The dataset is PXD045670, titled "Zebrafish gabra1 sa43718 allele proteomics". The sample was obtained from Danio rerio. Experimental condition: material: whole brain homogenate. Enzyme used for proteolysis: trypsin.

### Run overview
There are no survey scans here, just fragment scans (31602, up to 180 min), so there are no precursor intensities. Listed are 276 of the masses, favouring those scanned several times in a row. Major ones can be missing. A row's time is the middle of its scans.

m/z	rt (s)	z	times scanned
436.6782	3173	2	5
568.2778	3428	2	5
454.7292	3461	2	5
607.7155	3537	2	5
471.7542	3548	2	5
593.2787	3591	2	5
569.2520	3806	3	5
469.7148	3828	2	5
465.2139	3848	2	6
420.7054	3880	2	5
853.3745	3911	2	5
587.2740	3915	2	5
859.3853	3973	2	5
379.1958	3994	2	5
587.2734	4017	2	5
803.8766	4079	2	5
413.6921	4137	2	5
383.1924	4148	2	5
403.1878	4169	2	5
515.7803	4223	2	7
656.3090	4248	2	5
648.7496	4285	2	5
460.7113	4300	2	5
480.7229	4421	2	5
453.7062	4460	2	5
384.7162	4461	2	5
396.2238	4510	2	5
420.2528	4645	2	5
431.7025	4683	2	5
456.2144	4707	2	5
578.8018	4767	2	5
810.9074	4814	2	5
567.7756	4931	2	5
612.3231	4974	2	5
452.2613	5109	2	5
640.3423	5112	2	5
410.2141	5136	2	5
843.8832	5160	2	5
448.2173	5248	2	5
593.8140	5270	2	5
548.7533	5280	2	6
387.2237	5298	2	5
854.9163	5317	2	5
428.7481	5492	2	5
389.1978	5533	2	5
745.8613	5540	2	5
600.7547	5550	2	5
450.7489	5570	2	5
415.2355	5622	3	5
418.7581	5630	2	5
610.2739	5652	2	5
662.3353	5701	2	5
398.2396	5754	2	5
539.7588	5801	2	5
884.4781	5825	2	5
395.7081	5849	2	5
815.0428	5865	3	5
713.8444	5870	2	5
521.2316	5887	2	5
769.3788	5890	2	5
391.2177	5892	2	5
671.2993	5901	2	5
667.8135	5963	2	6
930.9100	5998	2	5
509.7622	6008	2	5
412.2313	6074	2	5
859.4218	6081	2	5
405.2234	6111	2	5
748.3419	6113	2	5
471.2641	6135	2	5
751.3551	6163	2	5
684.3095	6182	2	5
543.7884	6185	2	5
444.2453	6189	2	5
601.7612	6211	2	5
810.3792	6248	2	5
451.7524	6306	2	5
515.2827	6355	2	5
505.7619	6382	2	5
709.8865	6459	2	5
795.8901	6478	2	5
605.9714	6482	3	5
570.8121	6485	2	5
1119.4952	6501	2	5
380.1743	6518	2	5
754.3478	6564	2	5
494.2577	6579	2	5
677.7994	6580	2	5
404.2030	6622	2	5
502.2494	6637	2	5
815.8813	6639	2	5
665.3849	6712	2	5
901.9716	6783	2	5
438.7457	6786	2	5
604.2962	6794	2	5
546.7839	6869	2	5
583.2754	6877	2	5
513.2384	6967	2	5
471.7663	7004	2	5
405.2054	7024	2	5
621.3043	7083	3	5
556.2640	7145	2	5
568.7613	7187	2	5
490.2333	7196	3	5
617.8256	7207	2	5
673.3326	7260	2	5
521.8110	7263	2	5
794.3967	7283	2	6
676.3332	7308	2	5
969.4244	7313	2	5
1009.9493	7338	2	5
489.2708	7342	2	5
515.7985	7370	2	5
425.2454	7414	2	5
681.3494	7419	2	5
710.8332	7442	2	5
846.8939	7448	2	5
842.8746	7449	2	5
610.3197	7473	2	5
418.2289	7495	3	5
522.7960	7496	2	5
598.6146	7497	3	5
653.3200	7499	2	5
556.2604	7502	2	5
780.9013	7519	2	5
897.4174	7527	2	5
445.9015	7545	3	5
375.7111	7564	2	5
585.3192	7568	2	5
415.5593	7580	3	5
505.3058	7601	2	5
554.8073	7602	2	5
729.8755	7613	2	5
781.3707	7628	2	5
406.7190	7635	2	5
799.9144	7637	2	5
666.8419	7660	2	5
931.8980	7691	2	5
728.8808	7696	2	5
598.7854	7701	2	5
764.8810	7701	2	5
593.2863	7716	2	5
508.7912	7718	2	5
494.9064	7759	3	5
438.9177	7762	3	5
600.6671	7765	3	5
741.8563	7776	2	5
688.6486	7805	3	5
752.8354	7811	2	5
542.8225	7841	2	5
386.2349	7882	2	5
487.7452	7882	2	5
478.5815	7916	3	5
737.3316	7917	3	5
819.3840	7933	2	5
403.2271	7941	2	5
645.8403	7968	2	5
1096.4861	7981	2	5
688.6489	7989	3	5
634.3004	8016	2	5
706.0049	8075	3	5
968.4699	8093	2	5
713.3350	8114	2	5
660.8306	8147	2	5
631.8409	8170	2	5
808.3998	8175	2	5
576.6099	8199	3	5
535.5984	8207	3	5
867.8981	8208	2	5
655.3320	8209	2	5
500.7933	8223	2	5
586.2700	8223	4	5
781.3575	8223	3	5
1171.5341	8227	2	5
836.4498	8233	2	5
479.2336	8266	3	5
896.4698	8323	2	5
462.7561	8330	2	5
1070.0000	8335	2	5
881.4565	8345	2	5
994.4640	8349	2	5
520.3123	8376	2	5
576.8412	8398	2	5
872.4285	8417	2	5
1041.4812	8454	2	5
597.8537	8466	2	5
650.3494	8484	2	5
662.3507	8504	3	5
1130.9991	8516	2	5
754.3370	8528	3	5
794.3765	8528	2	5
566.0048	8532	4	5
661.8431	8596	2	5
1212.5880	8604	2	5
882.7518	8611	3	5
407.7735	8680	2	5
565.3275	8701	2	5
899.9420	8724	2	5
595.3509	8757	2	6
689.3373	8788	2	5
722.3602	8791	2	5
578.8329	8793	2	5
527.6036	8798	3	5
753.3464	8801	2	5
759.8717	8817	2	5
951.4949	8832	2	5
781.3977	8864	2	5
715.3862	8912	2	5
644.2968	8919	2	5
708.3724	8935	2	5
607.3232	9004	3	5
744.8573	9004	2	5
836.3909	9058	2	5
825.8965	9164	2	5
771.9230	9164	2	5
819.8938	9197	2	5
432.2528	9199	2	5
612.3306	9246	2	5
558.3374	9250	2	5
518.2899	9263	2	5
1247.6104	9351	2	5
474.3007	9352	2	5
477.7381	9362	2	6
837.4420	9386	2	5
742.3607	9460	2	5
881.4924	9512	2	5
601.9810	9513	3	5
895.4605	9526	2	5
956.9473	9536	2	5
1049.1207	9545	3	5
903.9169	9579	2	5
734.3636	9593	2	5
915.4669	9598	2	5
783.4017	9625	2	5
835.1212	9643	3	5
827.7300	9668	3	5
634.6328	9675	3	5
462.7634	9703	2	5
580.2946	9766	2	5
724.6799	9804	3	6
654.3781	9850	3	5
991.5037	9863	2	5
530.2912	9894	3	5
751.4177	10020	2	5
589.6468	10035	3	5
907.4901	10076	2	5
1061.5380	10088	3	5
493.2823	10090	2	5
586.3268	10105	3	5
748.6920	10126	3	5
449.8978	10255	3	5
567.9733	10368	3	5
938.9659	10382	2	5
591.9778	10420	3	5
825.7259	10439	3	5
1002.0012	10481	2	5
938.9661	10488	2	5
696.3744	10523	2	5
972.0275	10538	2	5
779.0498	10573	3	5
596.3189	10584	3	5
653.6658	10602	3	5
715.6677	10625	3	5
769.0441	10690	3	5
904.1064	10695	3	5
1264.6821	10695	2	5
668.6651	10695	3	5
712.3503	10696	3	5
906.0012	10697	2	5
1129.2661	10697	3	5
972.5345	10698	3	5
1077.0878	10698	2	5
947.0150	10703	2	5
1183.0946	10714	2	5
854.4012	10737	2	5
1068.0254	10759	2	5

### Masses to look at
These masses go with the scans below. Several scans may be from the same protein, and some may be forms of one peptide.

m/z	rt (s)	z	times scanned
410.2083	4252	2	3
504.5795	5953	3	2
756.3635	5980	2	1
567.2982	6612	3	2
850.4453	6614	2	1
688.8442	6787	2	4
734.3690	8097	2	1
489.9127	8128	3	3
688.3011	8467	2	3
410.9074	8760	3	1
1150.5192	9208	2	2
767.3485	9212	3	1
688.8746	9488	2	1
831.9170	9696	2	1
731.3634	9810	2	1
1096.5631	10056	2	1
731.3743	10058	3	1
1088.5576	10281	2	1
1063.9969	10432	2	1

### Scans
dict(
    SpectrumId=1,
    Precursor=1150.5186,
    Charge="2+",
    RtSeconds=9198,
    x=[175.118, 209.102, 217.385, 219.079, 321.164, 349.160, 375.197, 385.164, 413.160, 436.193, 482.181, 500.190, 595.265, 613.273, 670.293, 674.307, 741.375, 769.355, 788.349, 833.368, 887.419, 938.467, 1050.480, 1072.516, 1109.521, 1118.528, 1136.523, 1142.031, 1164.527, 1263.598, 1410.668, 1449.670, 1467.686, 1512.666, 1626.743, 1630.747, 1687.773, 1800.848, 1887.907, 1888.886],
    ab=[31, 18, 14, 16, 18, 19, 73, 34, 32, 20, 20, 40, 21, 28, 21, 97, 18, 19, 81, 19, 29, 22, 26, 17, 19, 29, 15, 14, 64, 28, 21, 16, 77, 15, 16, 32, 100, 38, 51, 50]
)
Ions assigned: y1 (175.118); y3 (375.197); y6 (674.307); y7 (788.349); y8 (887.419); y9 (1050.480); y10 (1164.527); y11 (1263.598); y12 (1410.668); y13 (1467.686); y14 (1630.747); y15 (1687.773); y16 (1800.848); y17 (1887.907); b2 (219.079); b4 (413.160); b5 (500.190); b6 (613.273); b7 (670.293); b8 (833.368); b11 (1136.523); b14 (1512.666); b15 (1626.743); y13-H2O (1449.670); b4-CH4SO (349.160); b5-CH4SO (436.193); b5-H2O (482.181); b6-H2O (595.265); b11-CH4SO (1072.516); a4 (385.164); prec-CH4SO++ (1118.528)
Interpretation: M[Oxidation]AGHSLGYGFVNYVNPSDAER (90%)

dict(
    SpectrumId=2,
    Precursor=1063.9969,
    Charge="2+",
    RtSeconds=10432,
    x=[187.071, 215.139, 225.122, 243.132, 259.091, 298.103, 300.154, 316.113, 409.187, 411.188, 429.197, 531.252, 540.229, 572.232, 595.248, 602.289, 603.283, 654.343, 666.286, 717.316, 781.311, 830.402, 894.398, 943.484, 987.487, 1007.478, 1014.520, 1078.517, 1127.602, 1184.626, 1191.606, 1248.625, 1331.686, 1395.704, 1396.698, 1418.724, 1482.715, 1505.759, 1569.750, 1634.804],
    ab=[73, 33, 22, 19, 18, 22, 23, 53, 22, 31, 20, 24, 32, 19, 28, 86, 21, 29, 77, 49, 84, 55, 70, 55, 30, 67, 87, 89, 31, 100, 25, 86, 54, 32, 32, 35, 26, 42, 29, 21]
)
Ions assigned: y3 (409.187); y5 (595.248); y6 (666.286); y7 (781.311); y8 (894.398); y9 (1007.478); y10 (1078.517); y11 (1191.606); y12 (1248.625); y13 (1395.704); y14 (1482.715); y15 (1569.750); b2 (243.132); b3 (300.154); b4 (429.197); y6-CH4SO (602.289); y7-CH4SO (717.316); y8-CH4SO (830.402); y9-CH4SO (943.484); y10-CH4SO (1014.520); y10-NH3++ (531.252); y11-CH4SO (1127.602); y12-CH4SO (1184.626); y13-CH4SO (1331.686); y14-CH4SO (1418.724); y15-CH4SO (1505.759); y16-CH4SO (1634.804); b2-H2O (225.122); b4-H2O (411.188); b5-H2O (540.229); a2 (215.139); internal GE (187.071); internal EE (259.091); internal GEE-H2O (298.103); internal GEE (316.113); y13 isotope (1396.698)
Interpretation: ELGEESSFGLALLDAGESM[Oxidation]R (99%)

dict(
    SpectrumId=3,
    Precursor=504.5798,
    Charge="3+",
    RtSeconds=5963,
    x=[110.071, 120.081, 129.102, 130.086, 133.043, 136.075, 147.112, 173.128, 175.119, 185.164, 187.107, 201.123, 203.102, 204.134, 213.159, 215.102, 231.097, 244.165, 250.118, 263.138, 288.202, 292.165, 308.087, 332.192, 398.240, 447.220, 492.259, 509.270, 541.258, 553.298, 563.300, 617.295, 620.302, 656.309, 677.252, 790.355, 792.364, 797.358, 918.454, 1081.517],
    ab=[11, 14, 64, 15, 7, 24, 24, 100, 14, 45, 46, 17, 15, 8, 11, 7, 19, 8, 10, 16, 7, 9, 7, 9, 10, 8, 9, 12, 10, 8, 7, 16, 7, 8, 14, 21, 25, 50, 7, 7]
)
Ions assigned: y1 (147.112); y3 (332.192); y4 (447.220); y7 (790.355); y8 (918.454); y9 (1081.517); y9++ (541.258); y11++ (656.309); b2 (201.123); y1-H2O (129.102); y1-NH3 (130.086); a2 (173.128); Imm-Y (136.075)
Interpretation: TVTEYKIDDDGQK (99%)

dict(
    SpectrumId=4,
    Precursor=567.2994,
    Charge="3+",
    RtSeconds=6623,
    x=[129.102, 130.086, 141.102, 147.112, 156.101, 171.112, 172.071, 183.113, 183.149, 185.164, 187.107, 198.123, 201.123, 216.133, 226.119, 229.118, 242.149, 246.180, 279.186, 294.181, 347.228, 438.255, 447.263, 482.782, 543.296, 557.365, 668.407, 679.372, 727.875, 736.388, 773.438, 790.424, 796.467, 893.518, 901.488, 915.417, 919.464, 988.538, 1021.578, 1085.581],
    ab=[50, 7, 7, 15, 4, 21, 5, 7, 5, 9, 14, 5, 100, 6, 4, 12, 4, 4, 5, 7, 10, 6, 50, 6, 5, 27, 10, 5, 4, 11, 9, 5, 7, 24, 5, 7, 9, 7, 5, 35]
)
Ions assigned: y1 (147.112); y2 (246.180); y3 (347.228); y5 (557.365); y5++ (279.186); y7 (773.438); y9 (901.488); y11 (1085.581); y11++ (543.296); y14++ (679.372); y15++ (736.388); b2 (229.118); y1-H2O (129.102); y1-NH3 (130.086); y15-NH3++ (727.875); a2 (201.123); internal NG (172.071); internal SK-H2O (198.123); internal SK (216.133)
Interpretation: DLNGSKPSGASEPITVK (99%)
Apparently also in the isolation window: LGAPQTHLGLK, 2+, precursor 567.83. Ions: b2 (171.112); b3 (242.149); y6 (668.407); y7 (796.467); y8 (893.518); y10 (1021.578)

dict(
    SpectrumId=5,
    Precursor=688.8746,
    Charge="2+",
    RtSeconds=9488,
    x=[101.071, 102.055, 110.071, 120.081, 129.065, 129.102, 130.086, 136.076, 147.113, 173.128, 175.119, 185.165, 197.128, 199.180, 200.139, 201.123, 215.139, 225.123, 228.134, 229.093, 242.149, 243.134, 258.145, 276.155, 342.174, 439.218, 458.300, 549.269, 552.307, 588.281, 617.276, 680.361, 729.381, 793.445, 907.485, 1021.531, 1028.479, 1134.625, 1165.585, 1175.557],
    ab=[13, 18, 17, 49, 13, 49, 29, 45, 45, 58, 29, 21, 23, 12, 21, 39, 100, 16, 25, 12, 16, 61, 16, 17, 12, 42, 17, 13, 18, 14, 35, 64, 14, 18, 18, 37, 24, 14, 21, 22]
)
Ions assigned: y1 (147.113); y2 (276.155); y3 (439.218); y4 (552.307); y6 (680.361); y7 (793.445); y8 (907.485); y9 (1021.531); b2 (243.134); y1-H2O (129.102); y1-NH3 (130.086); y2-H2O (258.145); b2-H2O (225.123); a1 (102.055); a2 (215.139); internal GA-CO (101.071); internal GA (129.065); internal IN-CO (200.139); internal IN (228.134); internal NN (229.093); internal LGA (242.149); Imm-Y (136.076)
Interpretation: ELINNLGAIYEK (99%)

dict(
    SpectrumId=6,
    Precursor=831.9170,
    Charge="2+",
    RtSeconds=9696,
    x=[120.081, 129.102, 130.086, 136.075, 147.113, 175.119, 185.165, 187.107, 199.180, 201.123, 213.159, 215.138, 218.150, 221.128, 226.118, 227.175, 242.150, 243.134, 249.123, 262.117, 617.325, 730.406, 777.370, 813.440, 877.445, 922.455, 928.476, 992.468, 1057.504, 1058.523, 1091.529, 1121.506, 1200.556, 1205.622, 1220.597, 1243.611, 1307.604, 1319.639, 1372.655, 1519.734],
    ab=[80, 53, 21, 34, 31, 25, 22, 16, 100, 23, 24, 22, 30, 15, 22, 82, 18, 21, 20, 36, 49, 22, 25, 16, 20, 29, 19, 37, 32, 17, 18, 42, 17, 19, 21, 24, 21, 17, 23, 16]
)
Ions assigned: y1 (147.113); y2 (218.150); y6 (617.325); y7 (730.406); y8 (877.445); y9 (992.468); y10 (1121.506); y11 (1220.597); y12 (1307.604); b2 (227.175); y1-H2O (129.102); y1-NH3 (130.086); y2-NH3 (201.123); y8-CH4SO (813.440); y9-CH4SO (928.476); y12-CH4SO (1243.611); y13-CH4SO (1372.655); b11-NH3 (1200.556); a2 (199.180); internal SV (187.107); internal LE-CO (215.138); internal LE (243.134)
Interpretation: LLESVEDM[Oxidation]LGNDIAK (99%)
Apparently also in the isolation window: GGFIQM[Oxidation]PAGVEADLSNLSEEERK, 3+, precursor 831.74. Ions: b3 (262.117); y6 (777.370); y9 (1091.529); y11 (1319.639)

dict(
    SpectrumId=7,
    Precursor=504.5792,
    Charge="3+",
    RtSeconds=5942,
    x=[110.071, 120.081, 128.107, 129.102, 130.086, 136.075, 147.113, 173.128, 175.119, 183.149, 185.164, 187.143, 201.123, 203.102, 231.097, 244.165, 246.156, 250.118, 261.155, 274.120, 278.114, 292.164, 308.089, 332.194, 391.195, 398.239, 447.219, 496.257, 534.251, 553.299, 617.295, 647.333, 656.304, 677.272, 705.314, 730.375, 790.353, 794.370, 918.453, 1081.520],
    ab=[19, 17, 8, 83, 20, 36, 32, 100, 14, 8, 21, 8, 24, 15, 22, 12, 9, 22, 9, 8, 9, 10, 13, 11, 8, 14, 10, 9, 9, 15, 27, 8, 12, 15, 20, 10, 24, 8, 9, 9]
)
The same precursor as scan 3 and at about the same time. The peaks in common include scan 3's b2, y1, y3, y4, y7, y8, y9 and y11++.
Ions assigned: y1 (147.113); y3 (332.194); y4 (447.219); y6 (677.272); y7 (790.353); y8 (918.453); y9 (1081.520); y11++ (656.304); b2 (201.123); y1-H2O (129.102); y1-NH3 (130.086); a2 (173.128); internal TE-CO (203.102); internal TE (231.097); internal YK (292.164); Imm-Y (136.075)
Interpretation: TVTEYKIDDDGQK (99%)

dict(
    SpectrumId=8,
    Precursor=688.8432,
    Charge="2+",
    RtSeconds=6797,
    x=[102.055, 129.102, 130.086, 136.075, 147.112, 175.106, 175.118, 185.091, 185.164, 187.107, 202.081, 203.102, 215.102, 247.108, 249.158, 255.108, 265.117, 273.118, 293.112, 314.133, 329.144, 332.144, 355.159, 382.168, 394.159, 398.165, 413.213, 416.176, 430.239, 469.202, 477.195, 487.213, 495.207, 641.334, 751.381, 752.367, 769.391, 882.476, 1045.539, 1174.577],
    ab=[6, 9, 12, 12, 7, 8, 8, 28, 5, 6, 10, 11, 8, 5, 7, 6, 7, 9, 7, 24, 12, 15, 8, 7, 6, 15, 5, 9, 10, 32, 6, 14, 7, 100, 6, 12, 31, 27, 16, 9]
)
Ions assigned: y1 (175.118); y4 (430.239); y6 (641.334); y7 (769.391); y8 (882.476); y9 (1045.539); y10 (1174.577); b2 (203.102); b3 (332.144); b4 (495.207); y4-NH3 (413.213); y7-H2O (751.381); y7-NH3 (752.367); b2-H2O (185.091); b3-H2O (314.133); b4-H2O (477.195); a2 (175.106); internal EY-CO (265.117); internal EY (293.112); internal TEY (394.159); Imm-E (102.055); Imm-Y (136.075)
Interpretation: TTEYLQPNPASR (99%)

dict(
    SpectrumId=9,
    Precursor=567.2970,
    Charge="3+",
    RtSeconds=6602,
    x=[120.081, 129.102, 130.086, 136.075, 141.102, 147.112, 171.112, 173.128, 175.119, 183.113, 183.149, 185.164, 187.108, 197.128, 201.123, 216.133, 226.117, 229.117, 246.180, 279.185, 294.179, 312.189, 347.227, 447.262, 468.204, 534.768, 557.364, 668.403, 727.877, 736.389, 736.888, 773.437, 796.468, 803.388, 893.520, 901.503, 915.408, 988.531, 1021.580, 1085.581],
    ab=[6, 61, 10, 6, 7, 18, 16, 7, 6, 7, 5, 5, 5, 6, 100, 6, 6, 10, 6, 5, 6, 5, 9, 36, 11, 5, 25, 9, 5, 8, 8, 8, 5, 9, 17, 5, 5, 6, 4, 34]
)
Same precursor as scan 4 and at about the same time. Shared peaks include that scan's y2, y3, y5, y5++, y7, y9, y11 and y15++.
Ions assigned: y1 (147.112); y2 (246.180); y3 (347.227); y5 (557.364); y5++ (279.185); y7 (773.437); y9 (901.503); y10 (988.531); y11 (1085.581); y15++ (736.389); b2 (229.117); y1-H2O (129.102); y1-NH3 (130.086); y15-NH3++ (727.877); a2 (201.123); internal SK (216.133); internal PIT-H2O (294.179); internal PIT (312.189); y15++ isotope (736.888)
Interpretation: DLNGSKPSGASEPITVK (90%)
Apparently also in the isolation window: LGAPQTHLGLK, 2+, precursor 567.83. Ions: b2 (171.112); y6 (668.403); y7 (796.468); y8 (893.520); y10 (1021.580)

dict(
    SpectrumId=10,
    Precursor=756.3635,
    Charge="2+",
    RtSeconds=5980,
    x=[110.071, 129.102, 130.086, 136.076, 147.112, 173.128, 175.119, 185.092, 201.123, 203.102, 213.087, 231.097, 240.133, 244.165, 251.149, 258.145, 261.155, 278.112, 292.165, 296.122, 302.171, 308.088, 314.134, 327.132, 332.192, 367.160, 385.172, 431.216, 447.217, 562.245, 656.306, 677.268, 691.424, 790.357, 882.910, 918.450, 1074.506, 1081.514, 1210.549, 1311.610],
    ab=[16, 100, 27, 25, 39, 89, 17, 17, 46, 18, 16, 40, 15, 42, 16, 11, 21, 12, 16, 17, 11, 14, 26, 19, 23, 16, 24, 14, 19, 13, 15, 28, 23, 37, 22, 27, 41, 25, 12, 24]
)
The same neutral mass as scan 7, at another charge. Recurring here: that scan's y1, y3, y4, y6, y7, y8, y9 and y11++.
Ions assigned: y1 (147.112); y3 (332.192); y4 (447.217); y5 (562.245); y6 (677.268); y7 (790.357); y8 (918.450); y9 (1081.514); y10 (1210.549); y11 (1311.610); y11++ (656.306); b2 (201.123); b3 (302.171); b4 (431.216); y1-H2O (129.102); y1-NH3 (130.086); y2-NH3 (258.145); a2 (173.128); internal TE-CO (203.102); internal TE-H2O (213.087); internal TE (231.097); internal YK (292.165); Imm-Y (136.076)
Interpretation: TVTEYKIDDDGQK (99%)

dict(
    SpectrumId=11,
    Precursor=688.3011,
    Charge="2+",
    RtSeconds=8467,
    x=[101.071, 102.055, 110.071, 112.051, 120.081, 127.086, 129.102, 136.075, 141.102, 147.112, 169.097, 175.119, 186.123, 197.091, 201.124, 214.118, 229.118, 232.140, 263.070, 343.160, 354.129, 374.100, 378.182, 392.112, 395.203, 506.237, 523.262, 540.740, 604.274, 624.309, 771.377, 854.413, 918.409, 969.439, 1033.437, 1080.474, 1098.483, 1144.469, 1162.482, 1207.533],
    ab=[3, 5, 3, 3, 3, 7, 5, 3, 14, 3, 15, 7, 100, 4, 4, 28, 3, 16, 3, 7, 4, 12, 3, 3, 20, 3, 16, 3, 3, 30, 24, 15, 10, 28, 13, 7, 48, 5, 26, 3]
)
Ions assigned: y1 (175.119); y2 (232.140); y3 (395.203); y4 (523.262); y5 (624.309); y6 (771.377); y7 (918.409); y8 (1033.437); y9 (1162.482); b2 (214.118); b3 (343.160); b9 (1144.469); y4-NH3 (506.237); y7-CH4SO (854.413); y8-CH4SO (969.439); y9-CH4SO (1098.483); b2-NH3 (197.091); a2 (186.123); internal VE-CO (201.124); internal VE (229.118); internal DM[Oxidation] (263.070); internal EDM[Oxidation]-H2O (374.100); internal EDM[Oxidation] (392.112); Imm-Q (101.071); Imm-E (102.055); Imm-F (120.081); Imm-Y (136.075)
Interpretation: NVEDM[Oxidation]FTQYGR (99%)

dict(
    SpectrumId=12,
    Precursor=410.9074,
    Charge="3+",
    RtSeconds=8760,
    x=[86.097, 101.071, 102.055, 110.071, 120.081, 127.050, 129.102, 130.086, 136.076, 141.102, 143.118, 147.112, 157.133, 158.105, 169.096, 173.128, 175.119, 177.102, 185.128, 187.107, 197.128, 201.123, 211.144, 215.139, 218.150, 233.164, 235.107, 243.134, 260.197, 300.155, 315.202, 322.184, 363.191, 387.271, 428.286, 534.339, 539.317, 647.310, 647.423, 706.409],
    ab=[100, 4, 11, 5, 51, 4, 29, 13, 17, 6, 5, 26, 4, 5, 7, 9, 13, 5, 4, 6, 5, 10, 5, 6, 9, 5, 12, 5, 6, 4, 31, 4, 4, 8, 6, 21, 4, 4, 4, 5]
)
Ions assigned: y1 (147.112); y2 (218.150); y3 (315.202); y3++ (158.105); y4 (428.286); y1-H2O (129.102); y1-NH3 (130.086); y2-NH3 (201.123); y5-H2O (539.317); b2-NH3 (211.144); internal PA-CO (141.102); internal PA (169.096); internal LE-CO (215.139); internal LE (243.134); internal LEG (300.155); Imm-L/I (86.097); Imm-E (102.055); Imm-F (120.081)
Interpretation: VKLEGFELPAK (90%)

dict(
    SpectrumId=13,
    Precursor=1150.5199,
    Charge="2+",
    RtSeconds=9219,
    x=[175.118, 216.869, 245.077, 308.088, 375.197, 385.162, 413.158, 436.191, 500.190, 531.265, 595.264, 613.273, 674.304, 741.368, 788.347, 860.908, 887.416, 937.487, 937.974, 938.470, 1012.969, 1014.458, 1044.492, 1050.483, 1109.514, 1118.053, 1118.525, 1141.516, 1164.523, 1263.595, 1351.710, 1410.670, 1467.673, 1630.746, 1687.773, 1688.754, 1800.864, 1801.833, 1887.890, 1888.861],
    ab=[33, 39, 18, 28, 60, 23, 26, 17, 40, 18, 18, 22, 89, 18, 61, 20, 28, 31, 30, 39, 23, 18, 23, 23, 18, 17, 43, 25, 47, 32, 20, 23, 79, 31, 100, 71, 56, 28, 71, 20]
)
The same precursor as scan 1 and at about the same time. The peaks in common include scan 1's y10, y11, y12, y13, y14, y15, y16 and y17.
Ions assigned: y1 (175.118); y3 (375.197); y6 (674.304); y7 (788.347); y8 (887.416); y9 (1050.483); y10 (1164.523); y11 (1263.595); y12 (1410.670); y13 (1467.673); y14 (1630.746); y15 (1687.773); y16 (1800.864); y17 (1887.890); y18++ (1012.969); b4 (413.158); b5 (500.190); b6 (613.273); b5-CH4SO (436.191); b6-H2O (595.264); a4 (385.162); prec-CH4SO++ (1118.525); prec-H2O++ (1141.516)
Interpretation: M[Oxidation]AGHSLGYGFVNYVNPSDAER (99%)

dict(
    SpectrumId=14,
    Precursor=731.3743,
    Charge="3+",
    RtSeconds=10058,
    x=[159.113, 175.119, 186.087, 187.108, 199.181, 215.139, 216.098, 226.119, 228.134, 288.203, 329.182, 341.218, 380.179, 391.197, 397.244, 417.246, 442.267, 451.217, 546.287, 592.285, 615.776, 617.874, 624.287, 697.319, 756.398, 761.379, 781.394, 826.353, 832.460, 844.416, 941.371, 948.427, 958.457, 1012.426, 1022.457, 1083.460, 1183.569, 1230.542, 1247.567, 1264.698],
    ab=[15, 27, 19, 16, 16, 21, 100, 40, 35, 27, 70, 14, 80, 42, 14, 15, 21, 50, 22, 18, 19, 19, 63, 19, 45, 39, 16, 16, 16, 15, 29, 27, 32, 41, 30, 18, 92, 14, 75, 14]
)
Ions assigned: y1 (175.119); y2 (288.203); y3 (417.246); y4 (546.287); y6 (761.379); y8 (1022.457); y10 (1247.567); y10++ (624.287); b2 (216.098); b3 (329.182); b4 (442.267); b7 (832.460); y7-CH4SO (844.416); y8-CH4SO (958.457); y10-CH4SO (1183.569); y10-NH3 (1230.542); y10-CH4SO++ (592.285); y10-NH3++ (615.776); internal PQ (226.119); internal NL (228.134); internal NLI (341.218); internal INY (391.197)
Interpretation: TNLIINYLPQNM[Oxidation]SQEELR (99%)

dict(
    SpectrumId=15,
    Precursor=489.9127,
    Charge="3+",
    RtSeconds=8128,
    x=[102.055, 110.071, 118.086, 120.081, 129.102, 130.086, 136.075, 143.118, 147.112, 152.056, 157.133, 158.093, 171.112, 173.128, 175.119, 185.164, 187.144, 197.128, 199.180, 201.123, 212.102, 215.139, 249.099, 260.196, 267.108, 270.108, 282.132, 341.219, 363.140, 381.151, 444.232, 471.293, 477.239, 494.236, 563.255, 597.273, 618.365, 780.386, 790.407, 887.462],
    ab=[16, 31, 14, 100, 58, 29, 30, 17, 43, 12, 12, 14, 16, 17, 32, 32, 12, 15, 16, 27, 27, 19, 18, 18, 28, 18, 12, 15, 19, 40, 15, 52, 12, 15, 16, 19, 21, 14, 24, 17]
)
Ions assigned: y1 (147.112); y2 (260.196); y4 (471.293); y5 (618.365); y7 (790.407); y8 (887.462); y8++ (444.232); b2 (267.108); b3 (381.151); b4 (494.236); y1-H2O (129.102); y1-NH3 (130.086); b2-H2O (249.099); b3-H2O (363.140); b5-H2O (563.255); b5-H2O++ (282.132); a1 (102.055); internal IS-CO (173.128); internal IS (201.123); internal PN (212.102); internal PGD (270.108); Imm-H (110.071); Imm-F (120.081)
Interpretation: EHNISPGDFPNLK (99%)

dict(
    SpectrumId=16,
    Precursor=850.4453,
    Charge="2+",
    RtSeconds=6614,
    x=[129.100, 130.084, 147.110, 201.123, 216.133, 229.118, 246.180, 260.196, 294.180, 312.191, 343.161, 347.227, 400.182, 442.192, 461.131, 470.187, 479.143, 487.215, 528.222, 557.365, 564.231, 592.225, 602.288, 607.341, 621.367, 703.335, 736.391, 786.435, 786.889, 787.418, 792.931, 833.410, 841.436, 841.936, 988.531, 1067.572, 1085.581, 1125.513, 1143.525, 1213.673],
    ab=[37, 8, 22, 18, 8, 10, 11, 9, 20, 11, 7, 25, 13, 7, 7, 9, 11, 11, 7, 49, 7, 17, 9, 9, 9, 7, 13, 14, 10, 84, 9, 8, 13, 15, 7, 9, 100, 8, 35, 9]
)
The same neutral mass as scan 4, in a different charge state and at about the same time. Recurring here: scan 4's b2, y1, y2, y3, y5, y11 and y15++.
Ions assigned: y1 (147.110); y2 (246.180); y3 (347.227); y5 (557.365); y10 (988.531); y11 (1085.581); y12 (1213.673); y12++ (607.341); y15++ (736.391); y16++ (792.931); b2 (229.118); b3 (343.161); b4 (400.182); b5 (487.215); b12 (1143.525); y1-NH3 (130.084); y11-H2O (1067.572); b5-NH3 (470.187); b12-H2O (1125.513); a2 (201.123); prec-H2O++ (841.436); prec-NH3++ (841.936); internal SK (216.133); internal PIT-H2O (294.180); internal PIT (312.191)
Interpretation: DLNGSKPSGASEPITVK (99%)

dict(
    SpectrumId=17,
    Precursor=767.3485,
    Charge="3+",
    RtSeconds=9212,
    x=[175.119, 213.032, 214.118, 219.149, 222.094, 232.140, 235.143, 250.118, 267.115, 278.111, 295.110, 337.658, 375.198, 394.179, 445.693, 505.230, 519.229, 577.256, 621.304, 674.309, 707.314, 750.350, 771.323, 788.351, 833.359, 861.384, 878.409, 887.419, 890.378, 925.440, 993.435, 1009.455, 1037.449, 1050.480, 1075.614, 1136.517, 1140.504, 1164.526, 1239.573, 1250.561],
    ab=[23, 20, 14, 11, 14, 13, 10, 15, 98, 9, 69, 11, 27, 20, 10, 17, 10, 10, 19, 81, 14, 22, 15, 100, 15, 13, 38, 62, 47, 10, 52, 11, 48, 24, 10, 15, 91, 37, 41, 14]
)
Same neutral mass as scan 1, at another charge and at about the same time. Shared peaks include that scan's b11, y1, y3, y6, y7, y8, y9 and y10.
Ions assigned: y1 (175.119); y3 (375.198); y5 (577.256); y6 (674.309); y6++ (337.658); y7 (788.351); y8 (887.419); y9 (1050.480); y10 (1164.526); b8 (833.359); b9 (890.378); b9++ (445.693); b10 (1037.449); b10++ (519.229); b11 (1136.517); b12 (1250.561); b13++ (707.314); y7-NH3 (771.323); a10 (1009.455); internal VN (214.118); internal NY-CO (250.118); internal NY (278.111)
Interpretation: M[Oxidation]AGHSLGYGFVNYVNPSDAER (99%)
Apparently also in the isolation window: MYVFDQENFQGR, 2+, precursor 767.35. Ions: y2 (232.140); b2 (295.110); b3 (394.179); y5 (621.304); y6 (750.350); y7 (878.409); y8 (993.435); y9 (1140.504); y10 (1239.573)

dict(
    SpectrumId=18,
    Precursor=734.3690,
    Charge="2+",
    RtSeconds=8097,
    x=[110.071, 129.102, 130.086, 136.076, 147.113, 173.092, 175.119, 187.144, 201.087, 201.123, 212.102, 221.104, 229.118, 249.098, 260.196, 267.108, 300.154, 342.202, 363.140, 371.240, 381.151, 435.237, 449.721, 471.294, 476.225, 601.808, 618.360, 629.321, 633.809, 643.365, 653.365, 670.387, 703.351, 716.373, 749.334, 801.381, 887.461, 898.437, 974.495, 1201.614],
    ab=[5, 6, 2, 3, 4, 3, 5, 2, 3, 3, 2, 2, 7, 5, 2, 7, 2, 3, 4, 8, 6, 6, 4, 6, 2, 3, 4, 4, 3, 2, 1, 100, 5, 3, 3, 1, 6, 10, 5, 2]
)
Same neutral mass as scan 15, in a different charge state. Recurring here: that scan's b2, b3, y1, y2, y4, y5 and y8.
Ions assigned: y1 (147.113); y2 (260.196); y4 (471.294); y5 (618.360); y8 (887.461); y9 (974.495); y11 (1201.614); b2 (267.108); b3 (381.151); y1-H2O (129.102); y1-NH3 (130.086); b2-H2O (249.098); b3-H2O (363.140); b4-H2O (476.225); Imm-H (110.071)
Interpretation: EHNISPGDFPNLK (99%)

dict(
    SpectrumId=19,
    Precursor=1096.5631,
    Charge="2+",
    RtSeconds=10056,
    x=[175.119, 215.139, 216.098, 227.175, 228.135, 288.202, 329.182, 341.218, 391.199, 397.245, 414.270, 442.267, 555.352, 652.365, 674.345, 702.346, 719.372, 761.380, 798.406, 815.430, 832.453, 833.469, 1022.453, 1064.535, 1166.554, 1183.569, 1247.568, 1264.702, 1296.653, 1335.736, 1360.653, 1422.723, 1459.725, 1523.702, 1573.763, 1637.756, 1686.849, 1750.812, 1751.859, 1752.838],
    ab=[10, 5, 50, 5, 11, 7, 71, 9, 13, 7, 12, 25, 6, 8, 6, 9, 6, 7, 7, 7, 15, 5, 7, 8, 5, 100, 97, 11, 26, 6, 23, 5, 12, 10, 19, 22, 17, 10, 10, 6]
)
Same neutral mass as scan 14, at another charge and at about the same time. The peaks in common include that scan's b3, b4, b7, y1, y2, y6, y8 and y10.
Ions assigned: y1 (175.119); y2 (288.202); y5 (674.345); y6 (761.380); y8 (1022.453); y10 (1247.568); y11 (1360.653); y12 (1523.702); y13 (1637.756); b2 (216.098); b3 (329.182); b4 (442.267); b5 (555.352); b7 (832.453); y10-CH4SO (1183.569); y11-CH4SO (1296.653); y12-CH4SO (1459.725); y13-CH4SO (1573.763); y14-CH4SO (1686.849); b6-NH3 (652.365); b7-NH3 (815.430); a4 (414.270); internal LI (227.175); internal NL (228.135); internal NLI (341.218); internal INY (391.199)
Interpretation: TNLIINYLPQNM[Oxidation]SQEELR (90%)

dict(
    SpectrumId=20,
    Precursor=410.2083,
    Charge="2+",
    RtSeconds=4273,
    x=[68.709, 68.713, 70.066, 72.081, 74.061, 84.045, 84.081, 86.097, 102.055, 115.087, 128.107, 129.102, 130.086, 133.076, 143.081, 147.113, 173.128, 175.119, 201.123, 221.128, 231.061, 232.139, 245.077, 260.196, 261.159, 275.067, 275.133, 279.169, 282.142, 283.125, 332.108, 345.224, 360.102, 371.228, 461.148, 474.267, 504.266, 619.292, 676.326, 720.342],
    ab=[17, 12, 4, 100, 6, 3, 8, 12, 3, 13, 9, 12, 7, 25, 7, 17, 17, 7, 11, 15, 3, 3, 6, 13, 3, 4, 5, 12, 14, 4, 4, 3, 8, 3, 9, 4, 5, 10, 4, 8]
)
Ions assigned: y1 (147.113); y2 (260.196); y4 (504.266); y5 (619.292); y6 (720.342); b2 (201.123); y1-H2O (129.102); y1-NH3 (130.086); y3-H2O (371.228); a2 (173.128); internal DD (231.061); internal DE (245.077); internal TDD (332.108); internal DDE (360.102); internal TDDE (461.148); Imm-V (72.081); Imm-T (74.061); Imm-E-H2O (84.045); Imm-K-NH3 (84.081); Imm-L/I (86.097); Imm-E (102.055)
Interpretation: VTDDEIK (99%)

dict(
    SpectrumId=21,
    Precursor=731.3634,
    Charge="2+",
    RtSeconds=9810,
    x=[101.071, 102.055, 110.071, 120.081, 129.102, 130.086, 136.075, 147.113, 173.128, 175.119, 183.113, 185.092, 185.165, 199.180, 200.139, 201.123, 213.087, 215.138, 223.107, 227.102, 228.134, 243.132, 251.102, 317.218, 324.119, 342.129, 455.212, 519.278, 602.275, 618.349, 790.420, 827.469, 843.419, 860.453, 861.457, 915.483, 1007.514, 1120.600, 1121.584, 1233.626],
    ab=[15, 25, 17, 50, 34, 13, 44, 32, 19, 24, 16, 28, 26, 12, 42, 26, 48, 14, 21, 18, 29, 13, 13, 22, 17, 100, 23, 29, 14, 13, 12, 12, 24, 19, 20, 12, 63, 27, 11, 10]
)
Ions assigned: y1 (147.113); y3 (317.218); y5 (519.278); y6 (618.349); y8 (860.453); y9 (1007.514); y10 (1120.600); b2 (213.087); b3 (342.129); b4 (455.212); y1-H2O (129.102); y1-NH3 (130.086); y8-NH3 (843.419); b3-H2O (324.119); a2 (185.092); internal EL-CO (215.138); internal PE (227.102); internal EL (243.132); Imm-Q (101.071); Imm-E (102.055); Imm-F (120.081); y8 isotope (861.457)
Interpretation: DPELFQNVSDGLK (99%)

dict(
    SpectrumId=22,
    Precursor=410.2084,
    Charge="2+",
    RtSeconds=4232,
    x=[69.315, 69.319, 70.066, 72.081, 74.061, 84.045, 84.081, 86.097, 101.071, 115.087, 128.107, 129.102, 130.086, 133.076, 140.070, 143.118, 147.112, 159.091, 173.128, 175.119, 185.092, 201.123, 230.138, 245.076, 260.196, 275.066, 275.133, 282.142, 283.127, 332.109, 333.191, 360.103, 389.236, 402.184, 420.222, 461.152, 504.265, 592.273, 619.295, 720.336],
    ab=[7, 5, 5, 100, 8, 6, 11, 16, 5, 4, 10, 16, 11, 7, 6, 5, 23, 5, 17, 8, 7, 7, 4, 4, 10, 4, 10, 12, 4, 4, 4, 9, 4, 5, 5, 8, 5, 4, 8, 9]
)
Same precursor as scan 20. Shared peaks include that scan's b2, y1, y2, y4, y5 and y6.
Ions assigned: y1 (147.112); y2 (260.196); y3 (389.236); y4 (504.265); y5 (619.295); y6 (720.336); b2 (201.123); y1-H2O (129.102); y1-NH3 (130.086); a2 (173.128); internal DE (245.076); internal TDD (332.109); internal DDE (360.103); internal TDDE (461.152); Imm-V (72.081); Imm-T (74.061); Imm-E-H2O (84.045); Imm-K-NH3 (84.081); Imm-L/I (86.097)
Interpretation: VTDDEIK (99%)

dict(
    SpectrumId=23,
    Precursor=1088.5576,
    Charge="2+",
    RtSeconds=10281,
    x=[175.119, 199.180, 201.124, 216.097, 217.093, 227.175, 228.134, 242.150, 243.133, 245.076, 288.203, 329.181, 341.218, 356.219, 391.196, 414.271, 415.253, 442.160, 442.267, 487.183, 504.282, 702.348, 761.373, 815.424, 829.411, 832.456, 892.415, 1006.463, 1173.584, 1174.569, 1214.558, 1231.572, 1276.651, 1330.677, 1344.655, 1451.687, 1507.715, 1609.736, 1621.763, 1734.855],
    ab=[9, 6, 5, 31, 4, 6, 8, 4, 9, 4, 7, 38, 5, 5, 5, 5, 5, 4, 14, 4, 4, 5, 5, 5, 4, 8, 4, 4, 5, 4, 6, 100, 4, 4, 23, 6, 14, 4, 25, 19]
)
Compared with scan 14, this peptide measures about 16.00 Da lighter. Recurring here: that scan's b2, b3, b4, b7, y1, y2 and y6. Moved by the same mass: scan 14's y8 to 1006.463, y10 to 1231.572.
Ions assigned: y1 (175.119); y2 (288.203); y6 (761.373); y7 (892.415); y8 (1006.463); y10 (1231.572); y11 (1344.655); y12 (1507.715); y13 (1621.763); y14 (1734.855); b2 (216.097); b3 (329.181); b4 (442.267); b7 (832.456); b7-NH3 (815.424); a4 (414.271); internal LI-CO (199.180); internal LI (227.175); internal NL (228.134); internal EL (243.133); internal NLI (341.218); internal INY (391.196); internal IINY (504.282)
Interpretation: TNLIINYLPQNMSQEELR (99%)

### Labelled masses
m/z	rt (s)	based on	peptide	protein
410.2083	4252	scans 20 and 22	VTDDEIK	sh3gl2b
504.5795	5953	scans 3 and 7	TVTEYKIDDDGQK	eif3g
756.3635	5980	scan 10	TVTEYKIDDDGQK	eif3g
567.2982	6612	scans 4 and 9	DLNGSKPSGASEPITVK	elavl1b
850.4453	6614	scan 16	DLNGSKPSGASEPITVK	elavl1b
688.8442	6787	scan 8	TTEYLQPNPASR	sh3gl2b
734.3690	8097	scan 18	EHNISPGDFPNLK	ehd1a
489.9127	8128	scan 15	EHNISPGDFPNLK	ehd1a
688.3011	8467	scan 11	NVEDM[Oxidation]FTQYGR	elavl1b
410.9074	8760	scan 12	VKLEGFELPAK	ehd1a
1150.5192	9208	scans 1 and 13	M[Oxidation]AGHSLGYGFVNYVNPSDAER	elavl1b
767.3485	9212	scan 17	M[Oxidation]AGHSLGYGFVNYVNPSDAER	elavl1b
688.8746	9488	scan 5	ELINNLGAIYEK	ehd1a
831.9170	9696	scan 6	LLESVEDM[Oxidation]LGNDIAK	ehd1a
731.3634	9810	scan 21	DPELFQNVSDGLK	ehd1a
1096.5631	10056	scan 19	TNLIINYLPQNM[Oxidation]SQEELR	elavl1b
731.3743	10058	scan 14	TNLIINYLPQNM[Oxidation]SQEELR	elavl1b
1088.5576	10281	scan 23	TNLIINYLPQNMSQEELR	elavl1b
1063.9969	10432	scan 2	ELGEESSFGLALLDAGESM[Oxidation]R	sh3gl2b

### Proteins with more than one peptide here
- Scans 1, 4, 9, 11, 13, 14, 16, 17, 19 and 23: 4 peptides of ELAV-like protein (elavl1b, A0A2R8QTX4). These scans cover residues 56-73, 92-112, 157-167 and 202-218 of its 360 residues.
- Scans 2, 8, 20 and 22: 3 peptides of SH3 domain containing GRB2 like 2b, endophilin A1 (sh3gl2b, A0AB13A3G1). These scans cover residues 54-65, 103-122 and 178-184 of its 349 residues.
- Scans 5, 6, 12, 15, 18 and 21: 5 peptides of EH domain-containing protein 1a isoform X1 (ehd1a, A0AC58H618). These scans cover residues 12-24, 328-339, 343-355, 376-390 and 508-518 of its 533 residues.